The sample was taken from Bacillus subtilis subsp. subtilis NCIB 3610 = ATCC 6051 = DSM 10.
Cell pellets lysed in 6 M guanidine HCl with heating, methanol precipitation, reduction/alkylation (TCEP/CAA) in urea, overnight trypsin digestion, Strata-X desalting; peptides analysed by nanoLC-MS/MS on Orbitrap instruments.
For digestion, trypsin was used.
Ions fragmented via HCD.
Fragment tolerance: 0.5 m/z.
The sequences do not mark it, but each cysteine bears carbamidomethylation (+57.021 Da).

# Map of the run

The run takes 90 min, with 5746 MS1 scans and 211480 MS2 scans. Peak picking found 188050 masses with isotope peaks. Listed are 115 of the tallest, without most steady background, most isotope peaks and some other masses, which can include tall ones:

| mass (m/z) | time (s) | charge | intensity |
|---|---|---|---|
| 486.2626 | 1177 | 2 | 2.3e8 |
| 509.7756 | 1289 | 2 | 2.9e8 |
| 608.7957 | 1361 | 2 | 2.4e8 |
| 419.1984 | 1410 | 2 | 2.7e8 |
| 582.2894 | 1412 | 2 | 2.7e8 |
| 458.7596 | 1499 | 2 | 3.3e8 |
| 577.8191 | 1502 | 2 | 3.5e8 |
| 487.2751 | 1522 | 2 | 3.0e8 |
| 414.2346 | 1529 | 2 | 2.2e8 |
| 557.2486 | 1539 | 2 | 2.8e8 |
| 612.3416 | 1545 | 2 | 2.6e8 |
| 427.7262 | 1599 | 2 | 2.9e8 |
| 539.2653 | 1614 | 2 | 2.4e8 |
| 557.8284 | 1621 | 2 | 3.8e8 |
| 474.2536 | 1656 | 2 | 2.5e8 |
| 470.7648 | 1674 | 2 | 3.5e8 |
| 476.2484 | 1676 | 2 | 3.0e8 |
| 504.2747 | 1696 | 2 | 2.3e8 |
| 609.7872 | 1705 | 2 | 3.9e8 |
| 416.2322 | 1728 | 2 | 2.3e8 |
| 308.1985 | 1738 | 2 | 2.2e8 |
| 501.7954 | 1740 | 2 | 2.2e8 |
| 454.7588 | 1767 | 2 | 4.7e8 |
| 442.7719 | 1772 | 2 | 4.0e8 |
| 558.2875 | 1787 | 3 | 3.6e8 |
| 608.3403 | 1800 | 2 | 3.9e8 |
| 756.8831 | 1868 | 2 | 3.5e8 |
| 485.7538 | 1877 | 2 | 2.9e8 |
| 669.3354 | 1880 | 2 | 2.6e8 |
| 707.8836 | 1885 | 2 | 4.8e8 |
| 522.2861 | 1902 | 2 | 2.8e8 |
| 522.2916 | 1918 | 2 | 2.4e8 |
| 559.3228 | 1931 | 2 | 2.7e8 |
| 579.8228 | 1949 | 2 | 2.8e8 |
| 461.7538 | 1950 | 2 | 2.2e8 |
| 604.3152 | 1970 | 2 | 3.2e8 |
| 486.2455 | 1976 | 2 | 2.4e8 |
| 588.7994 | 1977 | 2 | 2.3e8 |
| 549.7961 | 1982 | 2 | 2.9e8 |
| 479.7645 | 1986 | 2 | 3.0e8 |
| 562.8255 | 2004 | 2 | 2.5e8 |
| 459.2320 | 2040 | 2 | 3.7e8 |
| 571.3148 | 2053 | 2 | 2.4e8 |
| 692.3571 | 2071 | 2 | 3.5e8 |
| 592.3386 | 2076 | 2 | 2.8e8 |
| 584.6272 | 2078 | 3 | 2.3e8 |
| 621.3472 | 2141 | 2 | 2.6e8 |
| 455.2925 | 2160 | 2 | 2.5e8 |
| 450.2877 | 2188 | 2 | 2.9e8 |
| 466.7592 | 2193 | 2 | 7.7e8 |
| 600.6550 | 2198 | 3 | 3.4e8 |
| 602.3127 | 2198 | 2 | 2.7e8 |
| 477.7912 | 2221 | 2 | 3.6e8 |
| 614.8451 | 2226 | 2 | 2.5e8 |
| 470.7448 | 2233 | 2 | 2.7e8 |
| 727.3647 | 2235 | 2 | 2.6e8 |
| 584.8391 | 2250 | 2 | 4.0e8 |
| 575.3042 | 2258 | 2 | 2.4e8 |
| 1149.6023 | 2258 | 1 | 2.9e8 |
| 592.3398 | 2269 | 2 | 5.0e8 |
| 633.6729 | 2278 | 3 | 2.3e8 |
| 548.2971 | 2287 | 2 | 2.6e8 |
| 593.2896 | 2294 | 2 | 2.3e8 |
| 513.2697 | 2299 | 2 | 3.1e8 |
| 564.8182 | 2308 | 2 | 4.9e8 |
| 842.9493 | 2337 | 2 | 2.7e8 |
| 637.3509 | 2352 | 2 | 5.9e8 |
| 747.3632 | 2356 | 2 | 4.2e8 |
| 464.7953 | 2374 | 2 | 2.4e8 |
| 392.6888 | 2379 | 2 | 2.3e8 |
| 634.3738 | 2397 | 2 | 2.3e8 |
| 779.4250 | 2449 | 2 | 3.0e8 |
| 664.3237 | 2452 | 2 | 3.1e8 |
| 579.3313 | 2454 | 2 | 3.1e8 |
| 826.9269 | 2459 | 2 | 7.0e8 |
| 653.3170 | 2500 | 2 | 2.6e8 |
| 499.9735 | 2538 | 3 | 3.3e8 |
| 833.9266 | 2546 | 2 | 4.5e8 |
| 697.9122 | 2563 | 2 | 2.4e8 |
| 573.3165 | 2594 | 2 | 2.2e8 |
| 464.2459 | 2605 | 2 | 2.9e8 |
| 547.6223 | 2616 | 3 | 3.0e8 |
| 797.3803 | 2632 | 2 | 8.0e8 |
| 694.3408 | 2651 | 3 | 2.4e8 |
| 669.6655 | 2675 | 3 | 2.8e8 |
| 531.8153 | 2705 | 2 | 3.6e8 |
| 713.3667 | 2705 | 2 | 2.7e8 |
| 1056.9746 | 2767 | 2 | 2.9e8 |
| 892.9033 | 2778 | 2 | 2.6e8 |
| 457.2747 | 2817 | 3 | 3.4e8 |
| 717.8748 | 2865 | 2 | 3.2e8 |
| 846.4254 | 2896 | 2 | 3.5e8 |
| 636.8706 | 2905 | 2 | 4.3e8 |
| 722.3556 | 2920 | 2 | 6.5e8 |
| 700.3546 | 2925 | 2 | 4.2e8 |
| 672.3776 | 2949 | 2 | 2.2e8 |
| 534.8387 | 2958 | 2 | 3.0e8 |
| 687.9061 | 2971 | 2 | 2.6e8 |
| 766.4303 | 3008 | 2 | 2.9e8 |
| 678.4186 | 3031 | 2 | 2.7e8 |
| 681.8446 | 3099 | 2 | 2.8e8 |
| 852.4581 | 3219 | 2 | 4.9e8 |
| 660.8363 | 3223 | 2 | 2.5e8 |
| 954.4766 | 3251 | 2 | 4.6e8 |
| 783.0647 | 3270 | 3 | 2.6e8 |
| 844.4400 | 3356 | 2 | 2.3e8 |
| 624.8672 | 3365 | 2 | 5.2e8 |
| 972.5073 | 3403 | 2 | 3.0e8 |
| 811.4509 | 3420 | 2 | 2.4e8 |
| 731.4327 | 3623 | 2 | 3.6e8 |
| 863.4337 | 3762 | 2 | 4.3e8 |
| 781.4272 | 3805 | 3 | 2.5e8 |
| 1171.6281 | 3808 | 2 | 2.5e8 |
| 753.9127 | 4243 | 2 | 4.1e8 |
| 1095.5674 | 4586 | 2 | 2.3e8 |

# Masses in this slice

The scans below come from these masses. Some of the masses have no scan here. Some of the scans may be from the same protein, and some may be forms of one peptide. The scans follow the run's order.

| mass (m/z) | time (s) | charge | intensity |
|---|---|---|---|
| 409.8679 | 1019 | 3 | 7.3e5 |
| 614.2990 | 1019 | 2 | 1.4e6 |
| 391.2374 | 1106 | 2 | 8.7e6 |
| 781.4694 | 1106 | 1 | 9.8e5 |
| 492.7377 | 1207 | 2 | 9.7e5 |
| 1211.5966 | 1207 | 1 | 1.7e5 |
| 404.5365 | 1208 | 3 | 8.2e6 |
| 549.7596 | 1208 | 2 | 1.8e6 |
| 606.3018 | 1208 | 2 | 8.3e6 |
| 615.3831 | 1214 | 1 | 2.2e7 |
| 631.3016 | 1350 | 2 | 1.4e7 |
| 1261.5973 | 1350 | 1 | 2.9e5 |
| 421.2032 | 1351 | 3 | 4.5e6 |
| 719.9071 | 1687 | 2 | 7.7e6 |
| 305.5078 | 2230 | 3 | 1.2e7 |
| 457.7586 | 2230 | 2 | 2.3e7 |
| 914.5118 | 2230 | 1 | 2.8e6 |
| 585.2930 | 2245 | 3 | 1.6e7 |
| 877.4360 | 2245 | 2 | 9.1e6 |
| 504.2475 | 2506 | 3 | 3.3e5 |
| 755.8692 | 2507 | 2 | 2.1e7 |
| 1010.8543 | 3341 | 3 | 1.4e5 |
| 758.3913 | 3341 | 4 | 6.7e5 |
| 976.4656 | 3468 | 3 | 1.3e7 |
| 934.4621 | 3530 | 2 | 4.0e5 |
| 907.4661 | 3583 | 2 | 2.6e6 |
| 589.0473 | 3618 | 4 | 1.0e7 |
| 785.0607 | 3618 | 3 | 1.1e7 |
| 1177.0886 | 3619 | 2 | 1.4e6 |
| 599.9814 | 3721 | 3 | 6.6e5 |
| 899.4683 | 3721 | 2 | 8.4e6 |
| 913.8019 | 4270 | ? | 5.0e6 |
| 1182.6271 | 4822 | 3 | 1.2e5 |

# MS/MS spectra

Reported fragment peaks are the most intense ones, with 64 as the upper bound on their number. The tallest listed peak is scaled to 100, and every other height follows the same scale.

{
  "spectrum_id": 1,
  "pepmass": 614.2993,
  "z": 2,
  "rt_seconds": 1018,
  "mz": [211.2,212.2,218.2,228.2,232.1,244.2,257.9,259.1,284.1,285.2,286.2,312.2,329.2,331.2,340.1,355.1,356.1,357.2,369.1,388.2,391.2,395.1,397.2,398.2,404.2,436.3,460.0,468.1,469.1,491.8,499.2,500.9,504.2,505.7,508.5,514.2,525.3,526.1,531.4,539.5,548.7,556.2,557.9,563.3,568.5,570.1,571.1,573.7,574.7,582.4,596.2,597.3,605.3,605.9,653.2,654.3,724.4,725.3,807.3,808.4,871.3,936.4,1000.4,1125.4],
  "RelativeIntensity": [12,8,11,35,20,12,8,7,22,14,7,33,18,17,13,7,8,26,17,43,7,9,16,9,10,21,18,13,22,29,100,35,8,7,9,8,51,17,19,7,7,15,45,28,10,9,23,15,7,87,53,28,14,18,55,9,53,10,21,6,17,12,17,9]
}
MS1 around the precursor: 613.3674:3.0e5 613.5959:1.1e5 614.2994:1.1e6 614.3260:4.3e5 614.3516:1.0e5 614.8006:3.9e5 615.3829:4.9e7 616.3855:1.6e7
Ranking:
- LNEM[Oxidation]AGAHGVGR: secure
What each peak is: 232.1 [y2 +GR] | 331.2 [y3 +V] | 388.2 [y4 +G] | 525.3 [y5 +H] | 596.2 [y6 +A] | 653.2 [y7 +G] | 724.4 [y8 +A] | 871.3 [y9 +M[Oxidation]] | 436.3 [y9 2+] | 1000.4 [y10 +E] | 500.9 [y10 2+] | 557.9 [y11 2+ +N] | 228.2 [b2 +LN] | 357.2 [b3 +E] | 504.2 [b4 +M[Oxidation]] | 499.2 [b10 2+] | 548.7 [y11-H2O 2+] | 211.2 [b2-NH3] | 340.1 [b3-NH3] | 329.2 [a3] | 605.3 [precursor-H2O 2+] | 526.1 [y5 M+1] | 597.3 [y6 M+1] | 654.3 [y7 M+1] | 725.3 [y8 M+1]

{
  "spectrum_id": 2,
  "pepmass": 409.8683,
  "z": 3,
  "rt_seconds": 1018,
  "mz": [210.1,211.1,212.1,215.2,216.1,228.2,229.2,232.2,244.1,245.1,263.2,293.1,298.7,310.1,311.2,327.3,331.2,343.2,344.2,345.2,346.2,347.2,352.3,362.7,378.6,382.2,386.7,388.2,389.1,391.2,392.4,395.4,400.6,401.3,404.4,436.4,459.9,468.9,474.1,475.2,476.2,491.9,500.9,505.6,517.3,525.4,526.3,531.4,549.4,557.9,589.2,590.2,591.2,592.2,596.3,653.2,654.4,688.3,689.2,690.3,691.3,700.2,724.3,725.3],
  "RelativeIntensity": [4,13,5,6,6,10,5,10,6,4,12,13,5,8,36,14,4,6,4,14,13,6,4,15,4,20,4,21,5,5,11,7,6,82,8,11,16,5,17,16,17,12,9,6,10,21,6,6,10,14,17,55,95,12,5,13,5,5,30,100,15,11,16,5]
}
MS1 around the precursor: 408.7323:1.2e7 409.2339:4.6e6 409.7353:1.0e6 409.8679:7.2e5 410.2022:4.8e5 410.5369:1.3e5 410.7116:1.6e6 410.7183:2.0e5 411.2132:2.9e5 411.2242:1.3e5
Same neutral mass as scan 1, at another charge and at about the same time. Shared peaks include that scan's y4, y5, y6, y7, y8, y9 2+, y10 2+ and y11 2+.
Ranking:
- LNEM[Oxidation]AGAHGVGR: secure
What each peak is: 232.2 [y2 +GR] | 331.2 [y3 +V] | 388.2 [y4 +G] | 525.4 [y5 +H] | 263.2 [y5 2+] | 596.3 [y6 +A] | 298.7 [y6 2+] | 653.2 [y7 +G] | 327.3 [y7 2+] | 724.3 [y8 +A] | 362.7 [y8 2+] | 436.4 [y9 2+ +M[Oxidation]] | 500.9 [y10 2+ +E] | 557.9 [y11 2+ +N] | 228.2 [b2 +LN] | 210.1 [b2-H2O] | 211.1 [b2-NH3] | 389.1 [y4 M+1] | 526.3 [y5 M+1] | 654.4 [y7 M+1] | 725.3 [y8 M+1]

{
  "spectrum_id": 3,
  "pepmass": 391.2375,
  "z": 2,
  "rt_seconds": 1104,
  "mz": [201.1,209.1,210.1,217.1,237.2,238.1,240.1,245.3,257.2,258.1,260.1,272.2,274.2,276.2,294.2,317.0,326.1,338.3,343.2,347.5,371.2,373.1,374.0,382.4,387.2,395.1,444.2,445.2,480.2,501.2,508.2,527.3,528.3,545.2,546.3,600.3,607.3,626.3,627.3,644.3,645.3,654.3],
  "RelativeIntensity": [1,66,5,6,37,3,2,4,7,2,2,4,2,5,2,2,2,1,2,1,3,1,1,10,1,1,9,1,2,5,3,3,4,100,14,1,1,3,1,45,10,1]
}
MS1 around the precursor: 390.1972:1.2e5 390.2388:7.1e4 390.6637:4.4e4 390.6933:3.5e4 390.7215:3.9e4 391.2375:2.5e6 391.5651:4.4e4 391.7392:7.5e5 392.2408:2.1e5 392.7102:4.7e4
Ranking:
- HVTGIVR: secure
What each peak is: 444.2 [y4] | 545.2 [y5 +T] | 644.3 [y6 +V] | 237.2 [b2 +HV] | 508.2 [b5 +TGI] | 257.2 [y2-NH3] | 527.3 [y5-H2O] | 528.3 [y5-NH3] | 626.3 [y6-H2O] | 209.1 [a2] | 382.4 [precursor-H2O 2+] | 445.2 [y4 M+1] | 546.3 [y5 M+1] | 645.3 [y6 M+1]

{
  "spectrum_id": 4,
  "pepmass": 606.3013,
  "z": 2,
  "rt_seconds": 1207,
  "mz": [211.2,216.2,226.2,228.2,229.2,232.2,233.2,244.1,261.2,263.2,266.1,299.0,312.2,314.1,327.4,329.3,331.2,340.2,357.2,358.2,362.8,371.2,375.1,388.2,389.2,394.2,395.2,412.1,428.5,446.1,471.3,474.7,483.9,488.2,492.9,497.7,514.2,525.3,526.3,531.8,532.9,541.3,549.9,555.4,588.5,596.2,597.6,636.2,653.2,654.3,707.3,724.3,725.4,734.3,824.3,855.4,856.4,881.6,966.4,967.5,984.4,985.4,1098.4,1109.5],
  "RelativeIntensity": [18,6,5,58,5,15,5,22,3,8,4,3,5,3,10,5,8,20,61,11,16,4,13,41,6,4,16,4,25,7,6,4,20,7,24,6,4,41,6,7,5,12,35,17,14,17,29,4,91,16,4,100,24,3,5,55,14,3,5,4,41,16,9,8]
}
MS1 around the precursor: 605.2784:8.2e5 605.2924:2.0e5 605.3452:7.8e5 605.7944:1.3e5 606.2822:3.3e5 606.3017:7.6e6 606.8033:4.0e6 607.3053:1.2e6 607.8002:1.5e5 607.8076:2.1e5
Relative to scan 2, the neutral mass is about 16.00 Da lighter. Recurring here: that scan's y3, y4, y5, y6, y7, y7 2+, y8 and y8 2+. Moved by the same mass, divided by the ion's charge: that scan's y9 2+ to 428.5, y10 2+ to 492.9, y11 2+ to 549.9.
Ranking:
- LNEMAGAHGVGR: secure
What each peak is: 232.2 [y2 +GR] | 331.2 [y3 +V] | 388.2 [y4 +G] | 525.3 [y5 +H] | 596.2 [y6 +A] | 653.2 [y7 +G] | 327.4 [y7 2+] | 724.3 [y8 +A] | 362.8 [y8 2+] | 855.4 [y9 +M] | 428.5 [y9 2+] | 984.4 [y10 +E] | 492.9 [y10 2+] | 1098.4 [y11 +N] | 549.9 [y11 2+] | 228.2 [b2 +LN] | 357.2 [b3 +E] | 488.2 [b4 +M] | 824.3 [b8] | 314.1 [y3-NH3] | 371.2 [y4-NH3] | 636.2 [y7-NH3] | 707.3 [y8-NH3] | 966.4 [y10-H2O] | 483.9 [y10-H2O 2+] | 211.2 [b2-NH3] | 340.2 [b3-NH3] | 329.3 [a3] | 358.2 [b3 M+1] | 389.2 [y4 M+1] | 526.3 [y5 M+1] | 654.3 [y7 M+1] | 725.4 [y8 M+1] | 856.4 [y9 M+1] | 985.4 [y10 M+1]

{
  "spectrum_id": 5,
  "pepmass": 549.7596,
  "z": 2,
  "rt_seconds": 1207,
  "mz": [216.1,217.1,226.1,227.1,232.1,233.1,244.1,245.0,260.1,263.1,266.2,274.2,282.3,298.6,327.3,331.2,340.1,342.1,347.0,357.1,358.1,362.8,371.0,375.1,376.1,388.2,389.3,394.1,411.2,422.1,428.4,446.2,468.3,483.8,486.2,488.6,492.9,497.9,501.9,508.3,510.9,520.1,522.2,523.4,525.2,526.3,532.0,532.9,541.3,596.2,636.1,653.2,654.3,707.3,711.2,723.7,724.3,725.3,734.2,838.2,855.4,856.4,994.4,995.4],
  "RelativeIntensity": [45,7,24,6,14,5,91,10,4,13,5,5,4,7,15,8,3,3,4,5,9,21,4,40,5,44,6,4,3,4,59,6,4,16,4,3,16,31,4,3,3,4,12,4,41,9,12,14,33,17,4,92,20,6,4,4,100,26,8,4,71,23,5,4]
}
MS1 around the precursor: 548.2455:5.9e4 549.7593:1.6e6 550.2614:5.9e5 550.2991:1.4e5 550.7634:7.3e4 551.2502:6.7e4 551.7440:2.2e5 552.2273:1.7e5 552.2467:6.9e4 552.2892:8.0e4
Relative to scan 4, the neutral mass is about 113.08 Da lighter. The two peak together, so the shorter may have broken off the longer in the ion source. Recurring here: scan 4's y6, y7, y7 2+, y8, y8 2+, y9, y9 2+ and y10 2+. Moved by the same mass: scan 4's b3 to 244.1 (b2 here), b4 to 375.1 (b3 here), b8 to 711.2 (b7 here).
Ranking:
- NEMAGAHGVGR: secure
What each peak is: 232.1 [y2 +GR] | 331.2 [y3 +V] | 388.2 [y4 +G] | 525.2 [y5 +H] | 263.1 [y5 2+] | 596.2 [y6 +A] | 298.6 [y6 2+] | 653.2 [y7 +G] | 327.3 [y7 2+] | 724.3 [y8 +A] | 362.8 [y8 2+] | 855.4 [y9 +M] | 428.4 [y9 2+] | 492.9 [y10 2+ +E] | 244.1 [b2 +NE] | 375.1 [b3 +M] | 446.2 [b4 +A] | 711.2 [b7 +GAH] | 508.3 [y5-NH3] | 707.3 [y8-NH3] | 483.8 [y10-H2O 2+] | 226.1 [b2-H2O] | 357.1 [b3-H2O] | 358.1 [b3-NH3] | 216.1 [a2] | 347.0 [a3] | 376.1 [b3 M+1] | 389.3 [y4 M+1] | 526.3 [y5 M+1] | 654.3 [y7 M+1] | 725.3 [y8 M+1] | 856.4 [y9 M+1]

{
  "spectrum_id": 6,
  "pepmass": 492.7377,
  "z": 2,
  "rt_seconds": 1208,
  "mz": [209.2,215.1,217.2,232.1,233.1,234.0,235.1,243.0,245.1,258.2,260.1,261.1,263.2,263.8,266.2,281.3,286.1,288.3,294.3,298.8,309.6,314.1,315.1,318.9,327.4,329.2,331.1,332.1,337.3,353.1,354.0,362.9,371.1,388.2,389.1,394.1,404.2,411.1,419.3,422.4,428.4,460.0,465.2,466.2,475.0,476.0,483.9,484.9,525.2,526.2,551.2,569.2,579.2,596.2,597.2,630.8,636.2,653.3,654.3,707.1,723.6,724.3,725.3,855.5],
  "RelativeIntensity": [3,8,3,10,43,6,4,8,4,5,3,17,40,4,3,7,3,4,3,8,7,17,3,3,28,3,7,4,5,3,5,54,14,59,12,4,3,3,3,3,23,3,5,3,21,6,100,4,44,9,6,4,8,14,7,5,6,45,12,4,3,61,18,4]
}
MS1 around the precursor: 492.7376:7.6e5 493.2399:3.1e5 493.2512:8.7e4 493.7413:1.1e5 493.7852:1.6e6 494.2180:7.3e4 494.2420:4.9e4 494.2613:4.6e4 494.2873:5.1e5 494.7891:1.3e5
Relative to scan 5, the neutral mass is about 114.04 Da lighter. The two peak together, so the shorter may have broken off the longer in the ion source. The peaks in common include that scan's y5 2+, y6, y6 2+, y7, y8, y8 2+, y9 and y9 2+. Shifted by that mass: scan 5's b3 to 261.1 (b2 here), b4 to 332.1 (b3 here).
Ranking:
- EMAGAHGVGR: secure
What each peak is: 232.1 [y2 +GR] | 331.1 [y3 +V] | 388.2 [y4 +G] | 525.2 [y5 +H] | 263.2 [y5 2+] | 596.2 [y6 +A] | 298.8 [y6 2+] | 653.3 [y7 +G] | 724.3 [y8 +A] | 362.9 [y8 2+] | 855.5 [y9 +M] | 428.4 [y9 2+] | 261.1 [b2 +EM] | 332.1 [b3 +A] | 389.1 [b4 +G] | 460.0 [b5 +A] | 215.1 [y2-NH3] | 243.0 [b2-H2O] | 233.1 [a2] | 569.2 [a6] | 314.1 [b3-H2O or y3-NH3] | 371.1 [b4-H2O or y4-NH3] | 483.9 [precursor-H2O 2+] | 526.2 [y5 M+1] | 654.3 [y7 M+1] | 725.3 [y8 M+1]

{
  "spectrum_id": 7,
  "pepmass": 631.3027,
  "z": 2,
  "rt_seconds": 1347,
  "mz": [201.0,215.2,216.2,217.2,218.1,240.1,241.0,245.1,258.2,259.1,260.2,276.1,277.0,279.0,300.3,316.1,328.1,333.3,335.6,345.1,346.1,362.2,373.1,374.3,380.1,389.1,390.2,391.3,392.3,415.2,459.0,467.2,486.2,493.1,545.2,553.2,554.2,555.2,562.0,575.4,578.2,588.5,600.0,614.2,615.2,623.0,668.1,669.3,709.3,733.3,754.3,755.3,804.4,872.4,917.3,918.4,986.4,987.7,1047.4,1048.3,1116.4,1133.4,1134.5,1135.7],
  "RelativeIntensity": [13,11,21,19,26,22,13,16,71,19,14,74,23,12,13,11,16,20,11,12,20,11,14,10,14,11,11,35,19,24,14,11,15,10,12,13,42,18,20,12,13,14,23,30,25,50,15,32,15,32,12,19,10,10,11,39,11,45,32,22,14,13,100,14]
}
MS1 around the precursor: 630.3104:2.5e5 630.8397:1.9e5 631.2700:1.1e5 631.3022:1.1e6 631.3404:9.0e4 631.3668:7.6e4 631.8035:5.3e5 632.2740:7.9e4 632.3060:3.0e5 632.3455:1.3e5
Ranking:
- KSEYSLYDEK: secure
What each peak is: 276.1 [y2 +EK] | 391.3 [y3 +D] | 554.2 [y4 +Y] | 754.3 [y6 +SL] | 917.3 [y7 +Y] | 1133.4 [y9 +SE] | 216.2 [b2 +KS] | 345.1 [b3 +E] | 986.4 [b8] | 258.2 [y2-H2O] | 373.1 [y3-H2O] | 328.1 [b3-NH3] | 578.2 [b5-NH3] | 555.2 [y4 M+1]

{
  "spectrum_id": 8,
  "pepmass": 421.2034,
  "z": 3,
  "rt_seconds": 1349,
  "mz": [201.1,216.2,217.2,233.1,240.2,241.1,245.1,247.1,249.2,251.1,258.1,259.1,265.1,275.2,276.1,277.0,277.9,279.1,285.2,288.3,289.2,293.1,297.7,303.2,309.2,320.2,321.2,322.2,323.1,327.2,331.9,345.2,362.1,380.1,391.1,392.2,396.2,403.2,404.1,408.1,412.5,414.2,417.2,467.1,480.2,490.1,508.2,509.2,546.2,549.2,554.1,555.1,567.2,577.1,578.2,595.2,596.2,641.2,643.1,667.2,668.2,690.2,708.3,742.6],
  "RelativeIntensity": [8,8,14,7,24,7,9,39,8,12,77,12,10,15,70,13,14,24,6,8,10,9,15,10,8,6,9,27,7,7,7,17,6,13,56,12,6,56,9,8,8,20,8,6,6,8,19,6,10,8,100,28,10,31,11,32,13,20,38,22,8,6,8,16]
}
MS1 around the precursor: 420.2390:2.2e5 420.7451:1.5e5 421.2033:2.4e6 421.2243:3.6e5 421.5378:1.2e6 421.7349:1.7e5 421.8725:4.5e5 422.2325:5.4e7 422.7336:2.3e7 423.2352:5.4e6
Same neutral mass as scan 7, at another charge and at about the same time. Shared peaks include that scan's b3, y2, y3 and y4.
Ranking:
- KSEYSLYDEK: secure
What each peak is: 276.1 [y2 +EK] | 391.1 [y3 +D] | 554.1 [y4 +Y] | 667.2 [y5 +L] | 567.2 [y9 2+] | 345.2 [b3 +KSE] | 508.2 [b4 +Y] | 595.2 [b5 +S] | 708.3 [b6 +L] | 258.1 [y2-H2O] | 327.2 [b3-H2O] | 690.2 [b6-H2O] | 549.2 [b9-H2O 2+] | 480.2 [a4] | 392.2 [y3 M+1] | 509.2 [b4 M+1] | 555.1 [y4 M+1] | 596.2 [b5 M+1] | 668.2 [y5 M+1]

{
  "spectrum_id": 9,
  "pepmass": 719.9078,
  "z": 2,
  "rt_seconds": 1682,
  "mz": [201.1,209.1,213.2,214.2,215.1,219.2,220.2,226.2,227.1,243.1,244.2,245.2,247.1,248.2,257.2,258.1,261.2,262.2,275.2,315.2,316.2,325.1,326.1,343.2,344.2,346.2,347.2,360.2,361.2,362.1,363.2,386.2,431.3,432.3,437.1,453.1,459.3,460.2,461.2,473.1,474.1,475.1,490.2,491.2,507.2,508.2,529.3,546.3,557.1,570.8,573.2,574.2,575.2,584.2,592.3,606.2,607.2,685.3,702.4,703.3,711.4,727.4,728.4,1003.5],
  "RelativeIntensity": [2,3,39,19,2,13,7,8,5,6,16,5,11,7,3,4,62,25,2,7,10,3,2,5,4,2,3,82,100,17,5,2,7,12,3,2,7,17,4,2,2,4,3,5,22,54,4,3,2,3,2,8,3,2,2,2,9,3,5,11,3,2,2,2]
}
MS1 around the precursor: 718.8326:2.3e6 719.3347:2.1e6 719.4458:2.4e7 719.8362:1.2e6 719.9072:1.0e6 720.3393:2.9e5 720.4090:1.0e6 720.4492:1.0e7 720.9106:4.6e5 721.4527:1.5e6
Ranking:
- EVAHFKPIIEQK: favoured
What each peak is: 275.2 [y2 +QK] | 437.1 [b4] | 257.2 [y2-H2O] | 258.1 [y2-NH3] | 201.1 [a2]

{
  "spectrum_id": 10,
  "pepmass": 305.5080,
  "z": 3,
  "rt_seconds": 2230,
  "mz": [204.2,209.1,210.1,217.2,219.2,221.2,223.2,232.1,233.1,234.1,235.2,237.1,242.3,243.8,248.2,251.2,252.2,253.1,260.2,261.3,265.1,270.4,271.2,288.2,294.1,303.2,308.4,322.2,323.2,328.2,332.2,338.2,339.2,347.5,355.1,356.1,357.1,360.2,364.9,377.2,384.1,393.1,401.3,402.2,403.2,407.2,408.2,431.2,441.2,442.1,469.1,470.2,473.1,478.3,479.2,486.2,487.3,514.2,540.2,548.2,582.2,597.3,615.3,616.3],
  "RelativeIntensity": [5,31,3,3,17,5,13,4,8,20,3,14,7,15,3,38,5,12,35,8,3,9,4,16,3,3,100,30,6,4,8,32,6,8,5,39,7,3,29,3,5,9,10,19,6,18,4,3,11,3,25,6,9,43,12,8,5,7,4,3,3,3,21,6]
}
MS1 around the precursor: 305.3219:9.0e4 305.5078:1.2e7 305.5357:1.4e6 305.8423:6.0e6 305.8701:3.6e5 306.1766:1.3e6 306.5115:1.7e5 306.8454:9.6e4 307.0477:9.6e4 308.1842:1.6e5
Ranking:
- DALHAFLK: probable
What each peak is: 260.2 [y2 +LK] | 407.2 [y3 +F] | 478.3 [y4 +A] | 615.3 [y5 +H] | 308.4 [y5 2+] | 364.9 [y6 2+ +L] | 243.8 [y6 3+] | 219.2 [b4 2+] | 408.2 [y3 M+1] | 479.2 [y4 M+1] | 616.3 [y5 M+1]

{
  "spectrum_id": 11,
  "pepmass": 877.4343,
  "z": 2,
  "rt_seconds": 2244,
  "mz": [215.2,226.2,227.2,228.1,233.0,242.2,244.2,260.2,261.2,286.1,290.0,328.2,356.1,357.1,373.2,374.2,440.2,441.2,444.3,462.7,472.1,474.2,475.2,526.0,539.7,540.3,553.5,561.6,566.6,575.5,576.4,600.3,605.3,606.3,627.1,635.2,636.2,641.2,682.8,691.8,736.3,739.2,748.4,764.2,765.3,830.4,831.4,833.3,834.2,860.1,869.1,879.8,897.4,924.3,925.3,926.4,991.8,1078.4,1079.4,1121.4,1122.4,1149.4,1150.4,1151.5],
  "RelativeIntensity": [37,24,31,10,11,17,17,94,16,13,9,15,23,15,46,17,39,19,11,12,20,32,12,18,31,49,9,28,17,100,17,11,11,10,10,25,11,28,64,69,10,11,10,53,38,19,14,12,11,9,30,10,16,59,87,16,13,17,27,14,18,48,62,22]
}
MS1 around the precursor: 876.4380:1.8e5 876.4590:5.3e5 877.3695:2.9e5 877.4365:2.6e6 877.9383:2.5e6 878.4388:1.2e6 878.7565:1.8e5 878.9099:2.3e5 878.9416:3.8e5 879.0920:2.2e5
Ranking:
- SREVYECPGAMTLIK: secure
What each peak is: 260.2 [y2 +IK] | 373.2 [y3 +L] | 474.2 [y4 +T] | 605.3 [y5 +M] | 830.4 [y8 +PGA] | 244.2 [b2 +SR] | 472.1 [b4 +EV] | 635.2 [b5 +Y] | 764.2 [b6 +E] | 924.3 [b7 +C] | 1078.4 [b9 +PG] | 539.7 [b9 2+] | 1149.4 [b10 +A] | 575.5 [b10 2+] | 356.1 [b3-NH3] | 444.3 [a4] | 736.3 [a6] | 1121.4 [a10] | 475.2 [y4 M+1] | 636.2 [b5 M+1]

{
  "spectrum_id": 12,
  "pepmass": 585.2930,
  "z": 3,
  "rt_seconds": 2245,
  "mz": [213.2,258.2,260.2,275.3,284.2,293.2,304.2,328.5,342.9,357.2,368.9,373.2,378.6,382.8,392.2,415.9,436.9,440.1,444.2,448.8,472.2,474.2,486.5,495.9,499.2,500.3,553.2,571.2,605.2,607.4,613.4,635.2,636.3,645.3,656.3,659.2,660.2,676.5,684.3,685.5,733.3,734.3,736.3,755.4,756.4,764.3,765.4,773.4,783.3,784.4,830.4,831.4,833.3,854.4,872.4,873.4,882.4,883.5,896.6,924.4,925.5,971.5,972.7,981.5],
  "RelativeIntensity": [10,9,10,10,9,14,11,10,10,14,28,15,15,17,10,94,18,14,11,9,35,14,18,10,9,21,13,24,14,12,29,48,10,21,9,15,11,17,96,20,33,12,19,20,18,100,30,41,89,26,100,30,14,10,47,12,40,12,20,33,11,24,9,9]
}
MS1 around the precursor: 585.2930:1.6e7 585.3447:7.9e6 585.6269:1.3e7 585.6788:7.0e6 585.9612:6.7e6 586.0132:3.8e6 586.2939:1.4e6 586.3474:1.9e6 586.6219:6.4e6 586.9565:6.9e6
The same neutral mass as scan 11, at another charge and at about the same time. Shared peaks include scan 11's b5, b6, b7, y2, y3, y4, y5 and y8.
Ranking:
- SREVYECPGAMTLIK: secure
What each peak is: 260.2 [y2 +IK] | 373.2 [y3 +L] | 474.2 [y4 +T] | 605.2 [y5 +M] | 733.3 [y7 +GA] | 830.4 [y8 +P] | 415.9 [y8 2+] | 495.9 [y9 2+ +C] | 472.2 [b4] | 635.2 [b5 +Y] | 764.3 [b6 +E] | 382.8 [b6 2+] | 924.4 [b7 +C] | 736.3 [a6] | 636.3 [b5 M+1] | 734.3 [y7 M+1] | 765.4 [b6 M+1] | 831.4 [y8 M+1] | 925.5 [b7 M+1]

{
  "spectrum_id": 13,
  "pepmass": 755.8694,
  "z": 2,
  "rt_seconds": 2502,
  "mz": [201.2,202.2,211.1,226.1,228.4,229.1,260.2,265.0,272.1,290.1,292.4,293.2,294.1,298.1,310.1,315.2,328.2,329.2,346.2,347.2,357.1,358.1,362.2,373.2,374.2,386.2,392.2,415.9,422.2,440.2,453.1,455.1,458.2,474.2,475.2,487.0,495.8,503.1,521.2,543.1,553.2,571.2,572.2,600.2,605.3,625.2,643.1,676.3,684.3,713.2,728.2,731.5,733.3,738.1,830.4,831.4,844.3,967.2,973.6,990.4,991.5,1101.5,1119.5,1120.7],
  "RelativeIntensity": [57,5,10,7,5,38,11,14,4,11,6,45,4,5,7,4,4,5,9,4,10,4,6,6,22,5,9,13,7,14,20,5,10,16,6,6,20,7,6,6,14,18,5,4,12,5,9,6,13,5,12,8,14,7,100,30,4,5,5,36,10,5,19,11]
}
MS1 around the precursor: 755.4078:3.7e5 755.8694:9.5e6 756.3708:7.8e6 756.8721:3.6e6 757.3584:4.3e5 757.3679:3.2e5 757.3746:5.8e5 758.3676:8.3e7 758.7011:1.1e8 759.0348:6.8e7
Compared with scan 11, the neutral mass is about 243.13 Da lighter. Recurring here: that scan's y2, y3, y4, y5 and y8. Moved by the same mass: scan 11's b4 to 229.1 (b2 here), b5 to 392.2 (b3 here), b6 to 521.2 (b4 here).
Ranking:
- EVYECPGAMTLIK: secure
What each peak is: 260.2 [y2 +IK] | 373.2 [y3 +L] | 474.2 [y4 +T] | 605.3 [y5 +M] | 676.3 [y6 +A] | 733.3 [y7 +G] | 830.4 [y8 +P] | 415.9 [y8 2+] | 990.4 [y9 +C] | 495.8 [y9 2+] | 1119.5 [y10 +E] | 229.1 [b2 +EV] | 392.2 [b3 +Y] | 521.2 [b4 +E] | 1101.5 [y10-H2O] | 211.1 [b2-H2O] | 374.2 [b3-H2O] | 503.1 [b4-H2O] | 201.2 [a2] | 475.2 [y4 M+1] | 831.4 [y8 M+1] | 991.5 [y9 M+1] | 1120.7 [y10 M+1]

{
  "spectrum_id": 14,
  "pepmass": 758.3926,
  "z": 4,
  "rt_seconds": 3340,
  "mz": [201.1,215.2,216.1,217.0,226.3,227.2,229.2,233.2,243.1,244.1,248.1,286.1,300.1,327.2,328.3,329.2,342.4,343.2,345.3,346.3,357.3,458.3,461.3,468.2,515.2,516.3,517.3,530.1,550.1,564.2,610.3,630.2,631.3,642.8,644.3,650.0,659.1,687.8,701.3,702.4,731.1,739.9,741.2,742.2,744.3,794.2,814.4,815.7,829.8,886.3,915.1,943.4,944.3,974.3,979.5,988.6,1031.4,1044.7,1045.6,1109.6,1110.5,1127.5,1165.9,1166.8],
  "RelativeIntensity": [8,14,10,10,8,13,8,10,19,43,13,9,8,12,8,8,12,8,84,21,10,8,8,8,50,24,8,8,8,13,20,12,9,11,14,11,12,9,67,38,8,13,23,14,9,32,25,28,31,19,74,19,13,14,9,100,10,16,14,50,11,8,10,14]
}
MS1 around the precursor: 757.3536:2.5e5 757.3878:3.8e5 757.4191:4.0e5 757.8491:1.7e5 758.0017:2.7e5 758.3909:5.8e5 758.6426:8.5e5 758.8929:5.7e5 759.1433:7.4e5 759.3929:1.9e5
Ranking:
- LATYTKDDAFDHHAAIGFIELWGLPTK: secure
What each peak is: 248.1 [y2 +TK] | 345.3 [y3 +P] | 458.3 [y4 +L] | 515.2 [y5 +G] | 701.3 [y6 +W] | 814.4 [y7 +L] | 943.4 [y8 +E] | 286.1 [b3 +LAT] | 550.1 [b5 +YT] | 794.2 [b14 2+] | 829.8 [b15 2+ +A] | 1044.7 [b19 2+] | 327.2 [y3-H2O] | 702.4 [y6 M+1] | 944.3 [y8 M+1]

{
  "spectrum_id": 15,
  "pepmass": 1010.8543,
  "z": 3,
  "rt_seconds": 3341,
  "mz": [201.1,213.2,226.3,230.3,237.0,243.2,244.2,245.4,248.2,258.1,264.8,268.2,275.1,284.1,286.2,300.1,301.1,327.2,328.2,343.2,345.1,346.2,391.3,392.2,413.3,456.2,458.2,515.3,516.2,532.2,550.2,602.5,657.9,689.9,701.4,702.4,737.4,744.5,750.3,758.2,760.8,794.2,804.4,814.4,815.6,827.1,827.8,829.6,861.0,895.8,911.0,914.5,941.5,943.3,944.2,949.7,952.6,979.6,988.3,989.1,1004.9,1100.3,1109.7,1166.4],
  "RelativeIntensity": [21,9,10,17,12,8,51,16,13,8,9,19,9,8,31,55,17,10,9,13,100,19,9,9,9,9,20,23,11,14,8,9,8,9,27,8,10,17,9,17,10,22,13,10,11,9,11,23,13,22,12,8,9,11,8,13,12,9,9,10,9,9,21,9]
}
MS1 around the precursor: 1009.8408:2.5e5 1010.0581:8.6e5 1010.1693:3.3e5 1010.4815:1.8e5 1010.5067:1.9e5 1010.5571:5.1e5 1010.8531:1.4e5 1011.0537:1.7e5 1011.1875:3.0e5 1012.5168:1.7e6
Same neutral mass as scan 14, at another charge and at about the same time. The peaks in common include scan 14's b5, b15 2+, y2, y3, y4, y5, y6 and y7.
Ranking:
- LATYTKDDAFDHHAAIGFIELWGLPTK: secure
What each peak is: 248.2 [y2 +TK] | 345.1 [y3 +P] | 458.2 [y4 +L] | 515.3 [y5 +G] | 701.4 [y6 +W] | 814.4 [y7 +L] | 602.5 [y10 2+ +FIE] | 827.1 [y15 2+] | 286.2 [b3 +LAT] | 550.2 [b5 +YT] | 689.9 [b12 2+] | 829.6 [b15 2+ +HAA] | 914.5 [b17 2+ +IG] | 327.2 [y3-H2O] | 258.1 [a3 or y5 2+] | 758.2 [b13 2+ or y14 2+] | 1004.9 [precursor-H2O 3+] | 516.2 [y5 M+1] | 702.4 [y6 M+1]

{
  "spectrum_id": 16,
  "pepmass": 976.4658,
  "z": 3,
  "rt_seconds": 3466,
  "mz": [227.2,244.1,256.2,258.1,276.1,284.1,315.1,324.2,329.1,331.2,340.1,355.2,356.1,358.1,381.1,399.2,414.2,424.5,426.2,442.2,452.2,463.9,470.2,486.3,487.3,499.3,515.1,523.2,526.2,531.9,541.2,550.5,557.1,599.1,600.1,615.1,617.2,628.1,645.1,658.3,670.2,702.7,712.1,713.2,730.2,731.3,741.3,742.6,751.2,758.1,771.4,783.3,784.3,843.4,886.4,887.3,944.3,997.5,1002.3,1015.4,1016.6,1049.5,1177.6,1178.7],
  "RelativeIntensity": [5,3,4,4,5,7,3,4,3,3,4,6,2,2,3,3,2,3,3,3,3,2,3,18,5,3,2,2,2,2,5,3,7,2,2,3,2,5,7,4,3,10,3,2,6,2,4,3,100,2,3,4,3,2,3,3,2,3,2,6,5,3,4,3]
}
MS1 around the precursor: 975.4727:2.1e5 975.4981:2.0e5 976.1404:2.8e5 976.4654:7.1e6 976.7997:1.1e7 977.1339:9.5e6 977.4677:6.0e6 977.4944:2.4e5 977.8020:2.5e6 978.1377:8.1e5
Ranking:
- ANECGILEDPWAAPPEGAYDLTAPLEK: secure
What each peak is: 276.1 [y2 +EK] | 486.3 [y4 +PL] | 658.3 [y6 +TA] | 771.4 [y7 +L] | 886.4 [y8 +D] | 1049.5 [y9 +Y] | 1177.6 [y11 +GA] | 702.7 [y13 2+ +PE] | 751.2 [y14 2+ +P] | 315.1 [b3 +ANE] | 645.1 [b6 +CGI] | 887.3 [b8 +LE] | 1002.3 [b9 +D] | 258.1 [y2-H2O] | 628.1 [b6-NH3] | 487.3 [y4 M+1] | 1178.7 [y11 M+1]

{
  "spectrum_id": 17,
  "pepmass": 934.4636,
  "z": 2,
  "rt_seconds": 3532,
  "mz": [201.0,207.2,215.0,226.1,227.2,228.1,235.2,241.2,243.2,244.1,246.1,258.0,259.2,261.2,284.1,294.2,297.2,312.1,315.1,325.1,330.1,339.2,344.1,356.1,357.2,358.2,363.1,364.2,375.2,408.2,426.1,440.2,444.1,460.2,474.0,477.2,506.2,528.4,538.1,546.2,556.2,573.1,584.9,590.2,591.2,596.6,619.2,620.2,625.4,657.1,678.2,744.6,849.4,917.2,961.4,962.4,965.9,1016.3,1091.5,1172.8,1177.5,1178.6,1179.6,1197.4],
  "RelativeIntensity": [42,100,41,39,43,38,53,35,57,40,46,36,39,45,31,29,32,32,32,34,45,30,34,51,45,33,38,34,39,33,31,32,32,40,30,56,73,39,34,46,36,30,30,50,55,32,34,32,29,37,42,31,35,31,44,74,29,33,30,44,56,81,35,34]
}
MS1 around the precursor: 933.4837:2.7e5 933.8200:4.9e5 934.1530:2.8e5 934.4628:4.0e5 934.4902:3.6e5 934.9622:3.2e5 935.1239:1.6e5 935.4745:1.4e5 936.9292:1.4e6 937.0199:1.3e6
Ranking:
- SFQNLTSELNDIMEVK: secure
What each peak is: 246.1 [y2 +VK] | 375.2 [y3 +E] | 506.2 [y4 +M] | 619.2 [y5 +I] | 961.4 [y8 +LND] | 1177.5 [y10 +SE] | 235.2 [b2 +SF] | 363.1 [b3 +Q] | 477.2 [b4 +N] | 590.2 [b5 +L] | 573.1 [b5-NH3]

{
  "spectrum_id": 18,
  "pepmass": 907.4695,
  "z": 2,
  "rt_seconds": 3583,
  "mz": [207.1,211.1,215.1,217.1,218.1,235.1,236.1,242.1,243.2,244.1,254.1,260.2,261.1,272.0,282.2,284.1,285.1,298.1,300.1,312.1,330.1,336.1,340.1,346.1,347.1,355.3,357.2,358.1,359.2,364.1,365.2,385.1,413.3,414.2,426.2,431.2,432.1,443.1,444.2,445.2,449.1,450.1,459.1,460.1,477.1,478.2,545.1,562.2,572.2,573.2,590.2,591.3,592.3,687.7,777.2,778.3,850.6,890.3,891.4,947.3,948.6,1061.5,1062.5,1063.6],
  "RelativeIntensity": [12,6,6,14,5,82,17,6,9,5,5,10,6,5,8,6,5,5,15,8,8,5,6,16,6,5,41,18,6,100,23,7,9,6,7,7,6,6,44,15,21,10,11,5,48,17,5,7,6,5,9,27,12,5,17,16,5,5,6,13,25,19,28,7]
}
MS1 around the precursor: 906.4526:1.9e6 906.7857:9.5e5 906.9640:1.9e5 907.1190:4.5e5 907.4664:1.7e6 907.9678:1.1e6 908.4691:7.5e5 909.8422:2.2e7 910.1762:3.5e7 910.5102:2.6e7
Ranking:
- M[Oxidation]SEIIYNGLWFSPLK: probable
What each peak is: 260.2 [y2 +LK] | 357.2 [y3 +P] | 444.2 [y4 +S] | 591.3 [y5 +F] | 777.2 [y6 +W] | 890.3 [y7 +L] | 947.3 [y8 +G] | 1061.5 [y9 +N] | 235.1 [b2 +M[Oxidation]S] | 364.1 [b3 +E] | 477.1 [b4 +I] | 590.2 [b5 +I] | 242.1 [y2-H2O] | 243.2 [y2-NH3] | 340.1 [y3-NH3] | 426.2 [y4-H2O] | 217.1 [b2-H2O] | 346.1 [b3-H2O] | 459.1 [b4-H2O] | 572.2 [b5-H2O] | 207.1 [a2] | 336.1 [a3] | 449.1 [a4] | 562.2 [a5] | 365.2 [b3 M+1] | 445.2 [y4 M+1] | 478.2 [b4 M+1] | 592.3 [y5 M+1]

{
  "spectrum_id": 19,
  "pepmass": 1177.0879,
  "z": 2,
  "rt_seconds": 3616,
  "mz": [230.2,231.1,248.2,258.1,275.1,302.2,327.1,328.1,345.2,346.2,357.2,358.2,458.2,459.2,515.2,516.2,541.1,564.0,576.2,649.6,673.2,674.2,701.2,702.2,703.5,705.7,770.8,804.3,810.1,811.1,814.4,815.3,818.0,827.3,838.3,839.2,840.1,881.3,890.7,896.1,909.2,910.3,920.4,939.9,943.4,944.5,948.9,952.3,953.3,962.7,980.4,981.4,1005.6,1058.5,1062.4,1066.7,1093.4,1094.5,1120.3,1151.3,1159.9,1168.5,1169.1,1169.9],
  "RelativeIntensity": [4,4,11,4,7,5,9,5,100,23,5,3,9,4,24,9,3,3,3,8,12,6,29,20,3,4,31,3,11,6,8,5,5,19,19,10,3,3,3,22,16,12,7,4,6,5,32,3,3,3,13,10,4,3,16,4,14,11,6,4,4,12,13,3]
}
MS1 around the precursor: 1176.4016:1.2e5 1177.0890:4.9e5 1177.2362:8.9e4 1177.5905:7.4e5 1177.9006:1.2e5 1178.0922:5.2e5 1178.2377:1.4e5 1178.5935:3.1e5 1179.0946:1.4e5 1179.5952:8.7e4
Relative to scan 15, this peptide measures about 677.38 Da lighter. Recurring here: scan 15's y2, y3, y4, y5 and y7.
Ranking:
- DDAFDHHAAIGFIELWGLPTK: secure
What each peak is: 248.2 [y2 +TK] | 345.2 [y3 +P] | 458.2 [y4 +L] | 515.2 [y5 +G] | 814.4 [y7 +LW] | 943.4 [y8 +E] | 1062.4 [y19 2+] | 302.2 [b3 +DDA] | 564.0 [b5 +FD] | 701.2 [b6 +H] | 838.3 [b7 +H] | 909.2 [b8 +A] | 980.4 [b9 +A] | 1093.4 [b10 +I] | 770.8 [b14 2+] | 948.9 [b17 2+ +LWG] | 327.1 [y3-H2O] | 673.2 [a6] | 810.1 [a7] | 881.3 [a8] | 952.3 [a9] | 827.3 [y15 2+ or b15 2+] | 459.2 [y4 M+1] | 516.2 [y5 M+1] | 815.3 [y7 M+1] | 839.2 [b7 M+1] | 910.3 [b8 M+1] | 1094.5 [b10 M+1]

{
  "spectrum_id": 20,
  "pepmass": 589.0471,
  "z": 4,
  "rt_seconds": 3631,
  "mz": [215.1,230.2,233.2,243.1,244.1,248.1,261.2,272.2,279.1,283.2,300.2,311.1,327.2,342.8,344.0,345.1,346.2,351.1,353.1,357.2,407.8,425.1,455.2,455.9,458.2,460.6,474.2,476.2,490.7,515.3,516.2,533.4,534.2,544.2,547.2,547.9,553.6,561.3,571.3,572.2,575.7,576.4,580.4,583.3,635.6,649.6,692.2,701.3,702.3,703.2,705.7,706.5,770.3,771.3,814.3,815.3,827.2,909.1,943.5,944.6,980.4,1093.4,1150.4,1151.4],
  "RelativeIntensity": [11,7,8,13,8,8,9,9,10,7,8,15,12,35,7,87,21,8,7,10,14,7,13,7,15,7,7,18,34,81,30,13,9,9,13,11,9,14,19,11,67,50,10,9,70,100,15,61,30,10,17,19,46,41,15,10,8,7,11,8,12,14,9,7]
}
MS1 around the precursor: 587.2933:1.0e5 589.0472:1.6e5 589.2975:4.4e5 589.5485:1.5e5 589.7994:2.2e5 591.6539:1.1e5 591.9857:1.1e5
Same neutral mass as scan 19, at another charge and at about the same time. Shared peaks include that scan's b10, b14 2+, y2, y3, y4, y5, y7 and y8.
Ranking:
- DDAFDHHAAIGFIELWGLPTK: secure
What each peak is: 248.1 [y2 +TK] | 345.1 [y3 +P] | 458.2 [y4 +L] | 515.3 [y5 +G] | 701.3 [y6 +W] | 814.3 [y7 +L] | 407.8 [y7 2+] | 943.5 [y8 +E] | 635.6 [y17 3+] | 455.2 [b8 2+] | 980.4 [b9 +A] | 490.7 [b9 2+] | 1093.4 [b10 +I] | 547.2 [b10 2+] | 1150.4 [b11 +G] | 575.7 [b11 2+] | 649.6 [b12 2+ +F] | 705.7 [b13 2+ +I] | 770.3 [b14 2+ +E] | 351.1 [b6 2+ or y6 2+] | 827.2 [y15 2+ or b15 2+] | 516.2 [y5 M+1] | 702.3 [y6 M+1] | 815.3 [y7 M+1] | 944.6 [y8 M+1] | 1151.4 [b11 M+1]

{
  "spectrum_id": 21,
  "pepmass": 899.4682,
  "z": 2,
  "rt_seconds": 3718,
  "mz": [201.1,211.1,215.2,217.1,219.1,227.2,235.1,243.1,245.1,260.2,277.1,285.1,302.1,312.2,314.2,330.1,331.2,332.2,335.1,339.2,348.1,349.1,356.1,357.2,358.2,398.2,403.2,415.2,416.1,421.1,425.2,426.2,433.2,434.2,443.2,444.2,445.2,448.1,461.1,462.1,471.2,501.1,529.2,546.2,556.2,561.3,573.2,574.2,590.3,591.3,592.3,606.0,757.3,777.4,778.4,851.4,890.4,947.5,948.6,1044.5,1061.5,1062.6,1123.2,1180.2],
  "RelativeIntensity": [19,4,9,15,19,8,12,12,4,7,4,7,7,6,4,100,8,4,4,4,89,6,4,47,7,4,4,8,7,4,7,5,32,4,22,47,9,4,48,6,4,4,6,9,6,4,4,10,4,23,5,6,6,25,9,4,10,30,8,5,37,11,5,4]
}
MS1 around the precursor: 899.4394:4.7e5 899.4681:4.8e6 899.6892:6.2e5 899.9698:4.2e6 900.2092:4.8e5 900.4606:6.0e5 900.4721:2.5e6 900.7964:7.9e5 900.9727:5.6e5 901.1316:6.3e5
Relative to scan 18, this peptide measures about 16.00 Da lighter. Shared peaks include scan 18's y2, y3, y4, y5, y6, y8 and y9. Moved by the same mass: scan 18's b2 to 219.1, b3 to 348.1, b4 to 461.1, b5 to 574.2.
Ranking:
- MSEIIYNGLWFSPLK: secure
What each peak is: 260.2 [y2 +LK] | 357.2 [y3 +P] | 444.2 [y4 +S] | 591.3 [y5 +F] | 777.4 [y6 +W] | 947.5 [y8 +GL] | 1061.5 [y9 +N] | 219.1 [b2 +MS] | 348.1 [b3 +E] | 461.1 [b4 +I] | 574.2 [b5 +I] | 851.4 [b7 +YN] | 243.1 [y2-NH3] | 339.2 [y3-H2O] | 573.2 [y5-H2O] | 1044.5 [y9-NH3] | 201.1 [b2-H2O] | 330.1 [b3-H2O] | 443.2 [b4-H2O] | 556.2 [b5-H2O] | 433.2 [a4] | 546.2 [a5] | 358.2 [y3 M+1] | 445.2 [y4 M+1] | 462.1 [b4 M+1] | 592.3 [y5 M+1] | 778.4 [y6 M+1] | 948.6 [y8 M+1] | 1062.6 [y9 M+1]

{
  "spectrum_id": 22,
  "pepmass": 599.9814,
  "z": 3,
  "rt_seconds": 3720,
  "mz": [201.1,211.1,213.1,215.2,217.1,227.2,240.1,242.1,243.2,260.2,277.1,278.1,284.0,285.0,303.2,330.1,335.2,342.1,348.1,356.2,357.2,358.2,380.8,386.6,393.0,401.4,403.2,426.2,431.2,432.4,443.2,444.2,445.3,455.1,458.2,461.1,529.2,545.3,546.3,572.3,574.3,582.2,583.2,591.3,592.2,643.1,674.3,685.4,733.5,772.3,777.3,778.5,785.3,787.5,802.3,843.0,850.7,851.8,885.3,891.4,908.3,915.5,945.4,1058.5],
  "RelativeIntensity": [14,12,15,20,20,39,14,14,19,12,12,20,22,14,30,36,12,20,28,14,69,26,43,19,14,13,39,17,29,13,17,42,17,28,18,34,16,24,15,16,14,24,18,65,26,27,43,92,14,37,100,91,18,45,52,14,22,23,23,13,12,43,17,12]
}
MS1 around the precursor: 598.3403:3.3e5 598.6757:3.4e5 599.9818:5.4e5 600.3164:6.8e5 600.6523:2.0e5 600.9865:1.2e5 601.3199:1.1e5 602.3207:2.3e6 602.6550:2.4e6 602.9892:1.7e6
The same neutral mass as scan 21, in a different charge state and at about the same time. The peaks in common include that scan's b3, b4, y2, y3, y4, y5 and y6.
Ranking:
- MSEIIYNGLWFSPLK: secure
What each peak is: 260.2 [y2 +LK] | 357.2 [y3 +P] | 444.2 [y4 +S] | 591.3 [y5 +F] | 777.3 [y6 +W] | 348.1 [b3 +MSE] | 461.1 [b4 +I] | 908.3 [b8] | 242.1 [y2-H2O] | 201.1 [b2-H2O] | 330.1 [b3-H2O] | 426.2 [b7 2+ or y4-H2O] | 574.3 [b5 or y5-NH3] | 445.3 [y4 M+1] | 592.2 [y5 M+1]

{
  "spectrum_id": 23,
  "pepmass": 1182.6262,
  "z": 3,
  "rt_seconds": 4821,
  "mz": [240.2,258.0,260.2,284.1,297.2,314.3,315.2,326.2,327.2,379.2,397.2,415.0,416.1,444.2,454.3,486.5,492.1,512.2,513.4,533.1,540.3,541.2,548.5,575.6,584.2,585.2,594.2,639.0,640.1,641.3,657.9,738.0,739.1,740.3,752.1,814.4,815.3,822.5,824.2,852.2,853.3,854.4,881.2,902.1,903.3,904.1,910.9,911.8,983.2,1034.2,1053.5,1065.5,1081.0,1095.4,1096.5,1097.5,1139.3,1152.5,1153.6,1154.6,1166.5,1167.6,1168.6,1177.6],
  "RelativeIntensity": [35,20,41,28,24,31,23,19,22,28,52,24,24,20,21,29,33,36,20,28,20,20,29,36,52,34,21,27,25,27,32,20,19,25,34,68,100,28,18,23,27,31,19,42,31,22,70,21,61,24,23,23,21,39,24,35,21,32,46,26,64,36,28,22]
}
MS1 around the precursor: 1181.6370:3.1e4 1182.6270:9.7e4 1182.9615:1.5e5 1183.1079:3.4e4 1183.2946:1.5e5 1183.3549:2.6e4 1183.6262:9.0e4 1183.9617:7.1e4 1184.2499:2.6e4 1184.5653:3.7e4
Ranking:
- TPDTPEVIEIAFEQGVPVSIDGVSYSLSELILK: probable
What each peak is: 260.2 [y2 +LK] | 486.5 [y4 +LI] | 815.3 [y7 +LSE] | 1065.5 [y9 +YS] | 1152.5 [y10 +S] | 910.9 [y17 2+] | 415.0 [b4] | 512.2 [b5 +P] | 641.3 [b6 +E] | 740.3 [b7 +V] | 853.3 [b8 +I] | 1095.4 [b10 +EI] | 1166.5 [b11 +A] | 1096.5 [b10 M+1] | 1167.6 [b11 M+1]

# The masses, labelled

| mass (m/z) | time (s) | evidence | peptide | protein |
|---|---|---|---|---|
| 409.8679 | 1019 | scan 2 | LNEM[Oxidation]AGAHGVGR | argG |
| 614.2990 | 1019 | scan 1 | LNEM[Oxidation]AGAHGVGR | argG |
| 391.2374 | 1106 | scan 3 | HVTGIVR | argG |
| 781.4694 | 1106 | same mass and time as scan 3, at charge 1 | HVTGIVR | argG |
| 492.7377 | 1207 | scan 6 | EMAGAHGVGR | argG |
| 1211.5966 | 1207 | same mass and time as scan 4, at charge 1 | LNEMAGAHGVGR | argG |
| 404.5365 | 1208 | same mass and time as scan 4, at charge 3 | LNEMAGAHGVGR | argG |
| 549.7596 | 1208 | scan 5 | NEMAGAHGVGR | argG |
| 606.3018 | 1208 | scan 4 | LNEMAGAHGVGR | argG |
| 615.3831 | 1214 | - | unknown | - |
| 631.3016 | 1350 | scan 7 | KSEYSLYDEK | argG |
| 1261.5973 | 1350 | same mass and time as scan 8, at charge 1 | KSEYSLYDEK | argG |
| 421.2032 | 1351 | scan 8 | KSEYSLYDEK | argG |
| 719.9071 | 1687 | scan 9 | EVAHFKPIIEQK (uncertain) | argG, if the peptide is right |
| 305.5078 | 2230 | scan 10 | DALHAFLK | argG |
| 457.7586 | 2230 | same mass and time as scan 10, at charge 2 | DALHAFLK | argG |
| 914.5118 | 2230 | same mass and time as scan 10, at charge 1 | DALHAFLK | argG |
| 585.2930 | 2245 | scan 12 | SREVYECPGAMTLIK | argG |
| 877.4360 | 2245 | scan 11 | SREVYECPGAMTLIK | argG |
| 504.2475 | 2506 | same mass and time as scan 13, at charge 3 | EVYECPGAMTLIK | argG |
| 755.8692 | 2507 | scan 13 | EVYECPGAMTLIK | argG |
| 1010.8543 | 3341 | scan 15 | LATYTKDDAFDHHAAIGFIELWGLPTK | argG |
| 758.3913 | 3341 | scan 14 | LATYTKDDAFDHHAAIGFIELWGLPTK | argG |
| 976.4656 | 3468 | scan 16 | ANECGILEDPWAAPPEGAYDLTAPLEK | argG |
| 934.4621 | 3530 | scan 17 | SFQNLTSELNDIMEVK | ywbI |
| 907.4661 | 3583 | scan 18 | M[Oxidation]SEIIYNGLWFSPLK | argG |
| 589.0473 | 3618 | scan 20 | DDAFDHHAAIGFIELWGLPTK | argG |
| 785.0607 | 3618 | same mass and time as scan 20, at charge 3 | DDAFDHHAAIGFIELWGLPTK | argG |
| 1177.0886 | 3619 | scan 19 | DDAFDHHAAIGFIELWGLPTK | argG |
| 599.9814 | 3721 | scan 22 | MSEIIYNGLWFSPLK | argG |
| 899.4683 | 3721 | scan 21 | MSEIIYNGLWFSPLK | argG |
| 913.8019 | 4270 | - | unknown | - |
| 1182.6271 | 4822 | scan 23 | TPDTPEVIEIAFEQGVPVSIDGVSYSLSELILK | argG |

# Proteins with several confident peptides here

- Scans 1, 2, 3, 4, 5, 6, 7, 8, 10, 11, 12, 13, 14, 15, 16, 18, 19, 20, 21, 22 and 23: 13 peptides of Argininosuccinate synthase (argG, O34347). These scans cover residues 184-255, 268-282, 307-329, 334-340 and 354-390 of its 403 residues. Scan 9 may belong here too.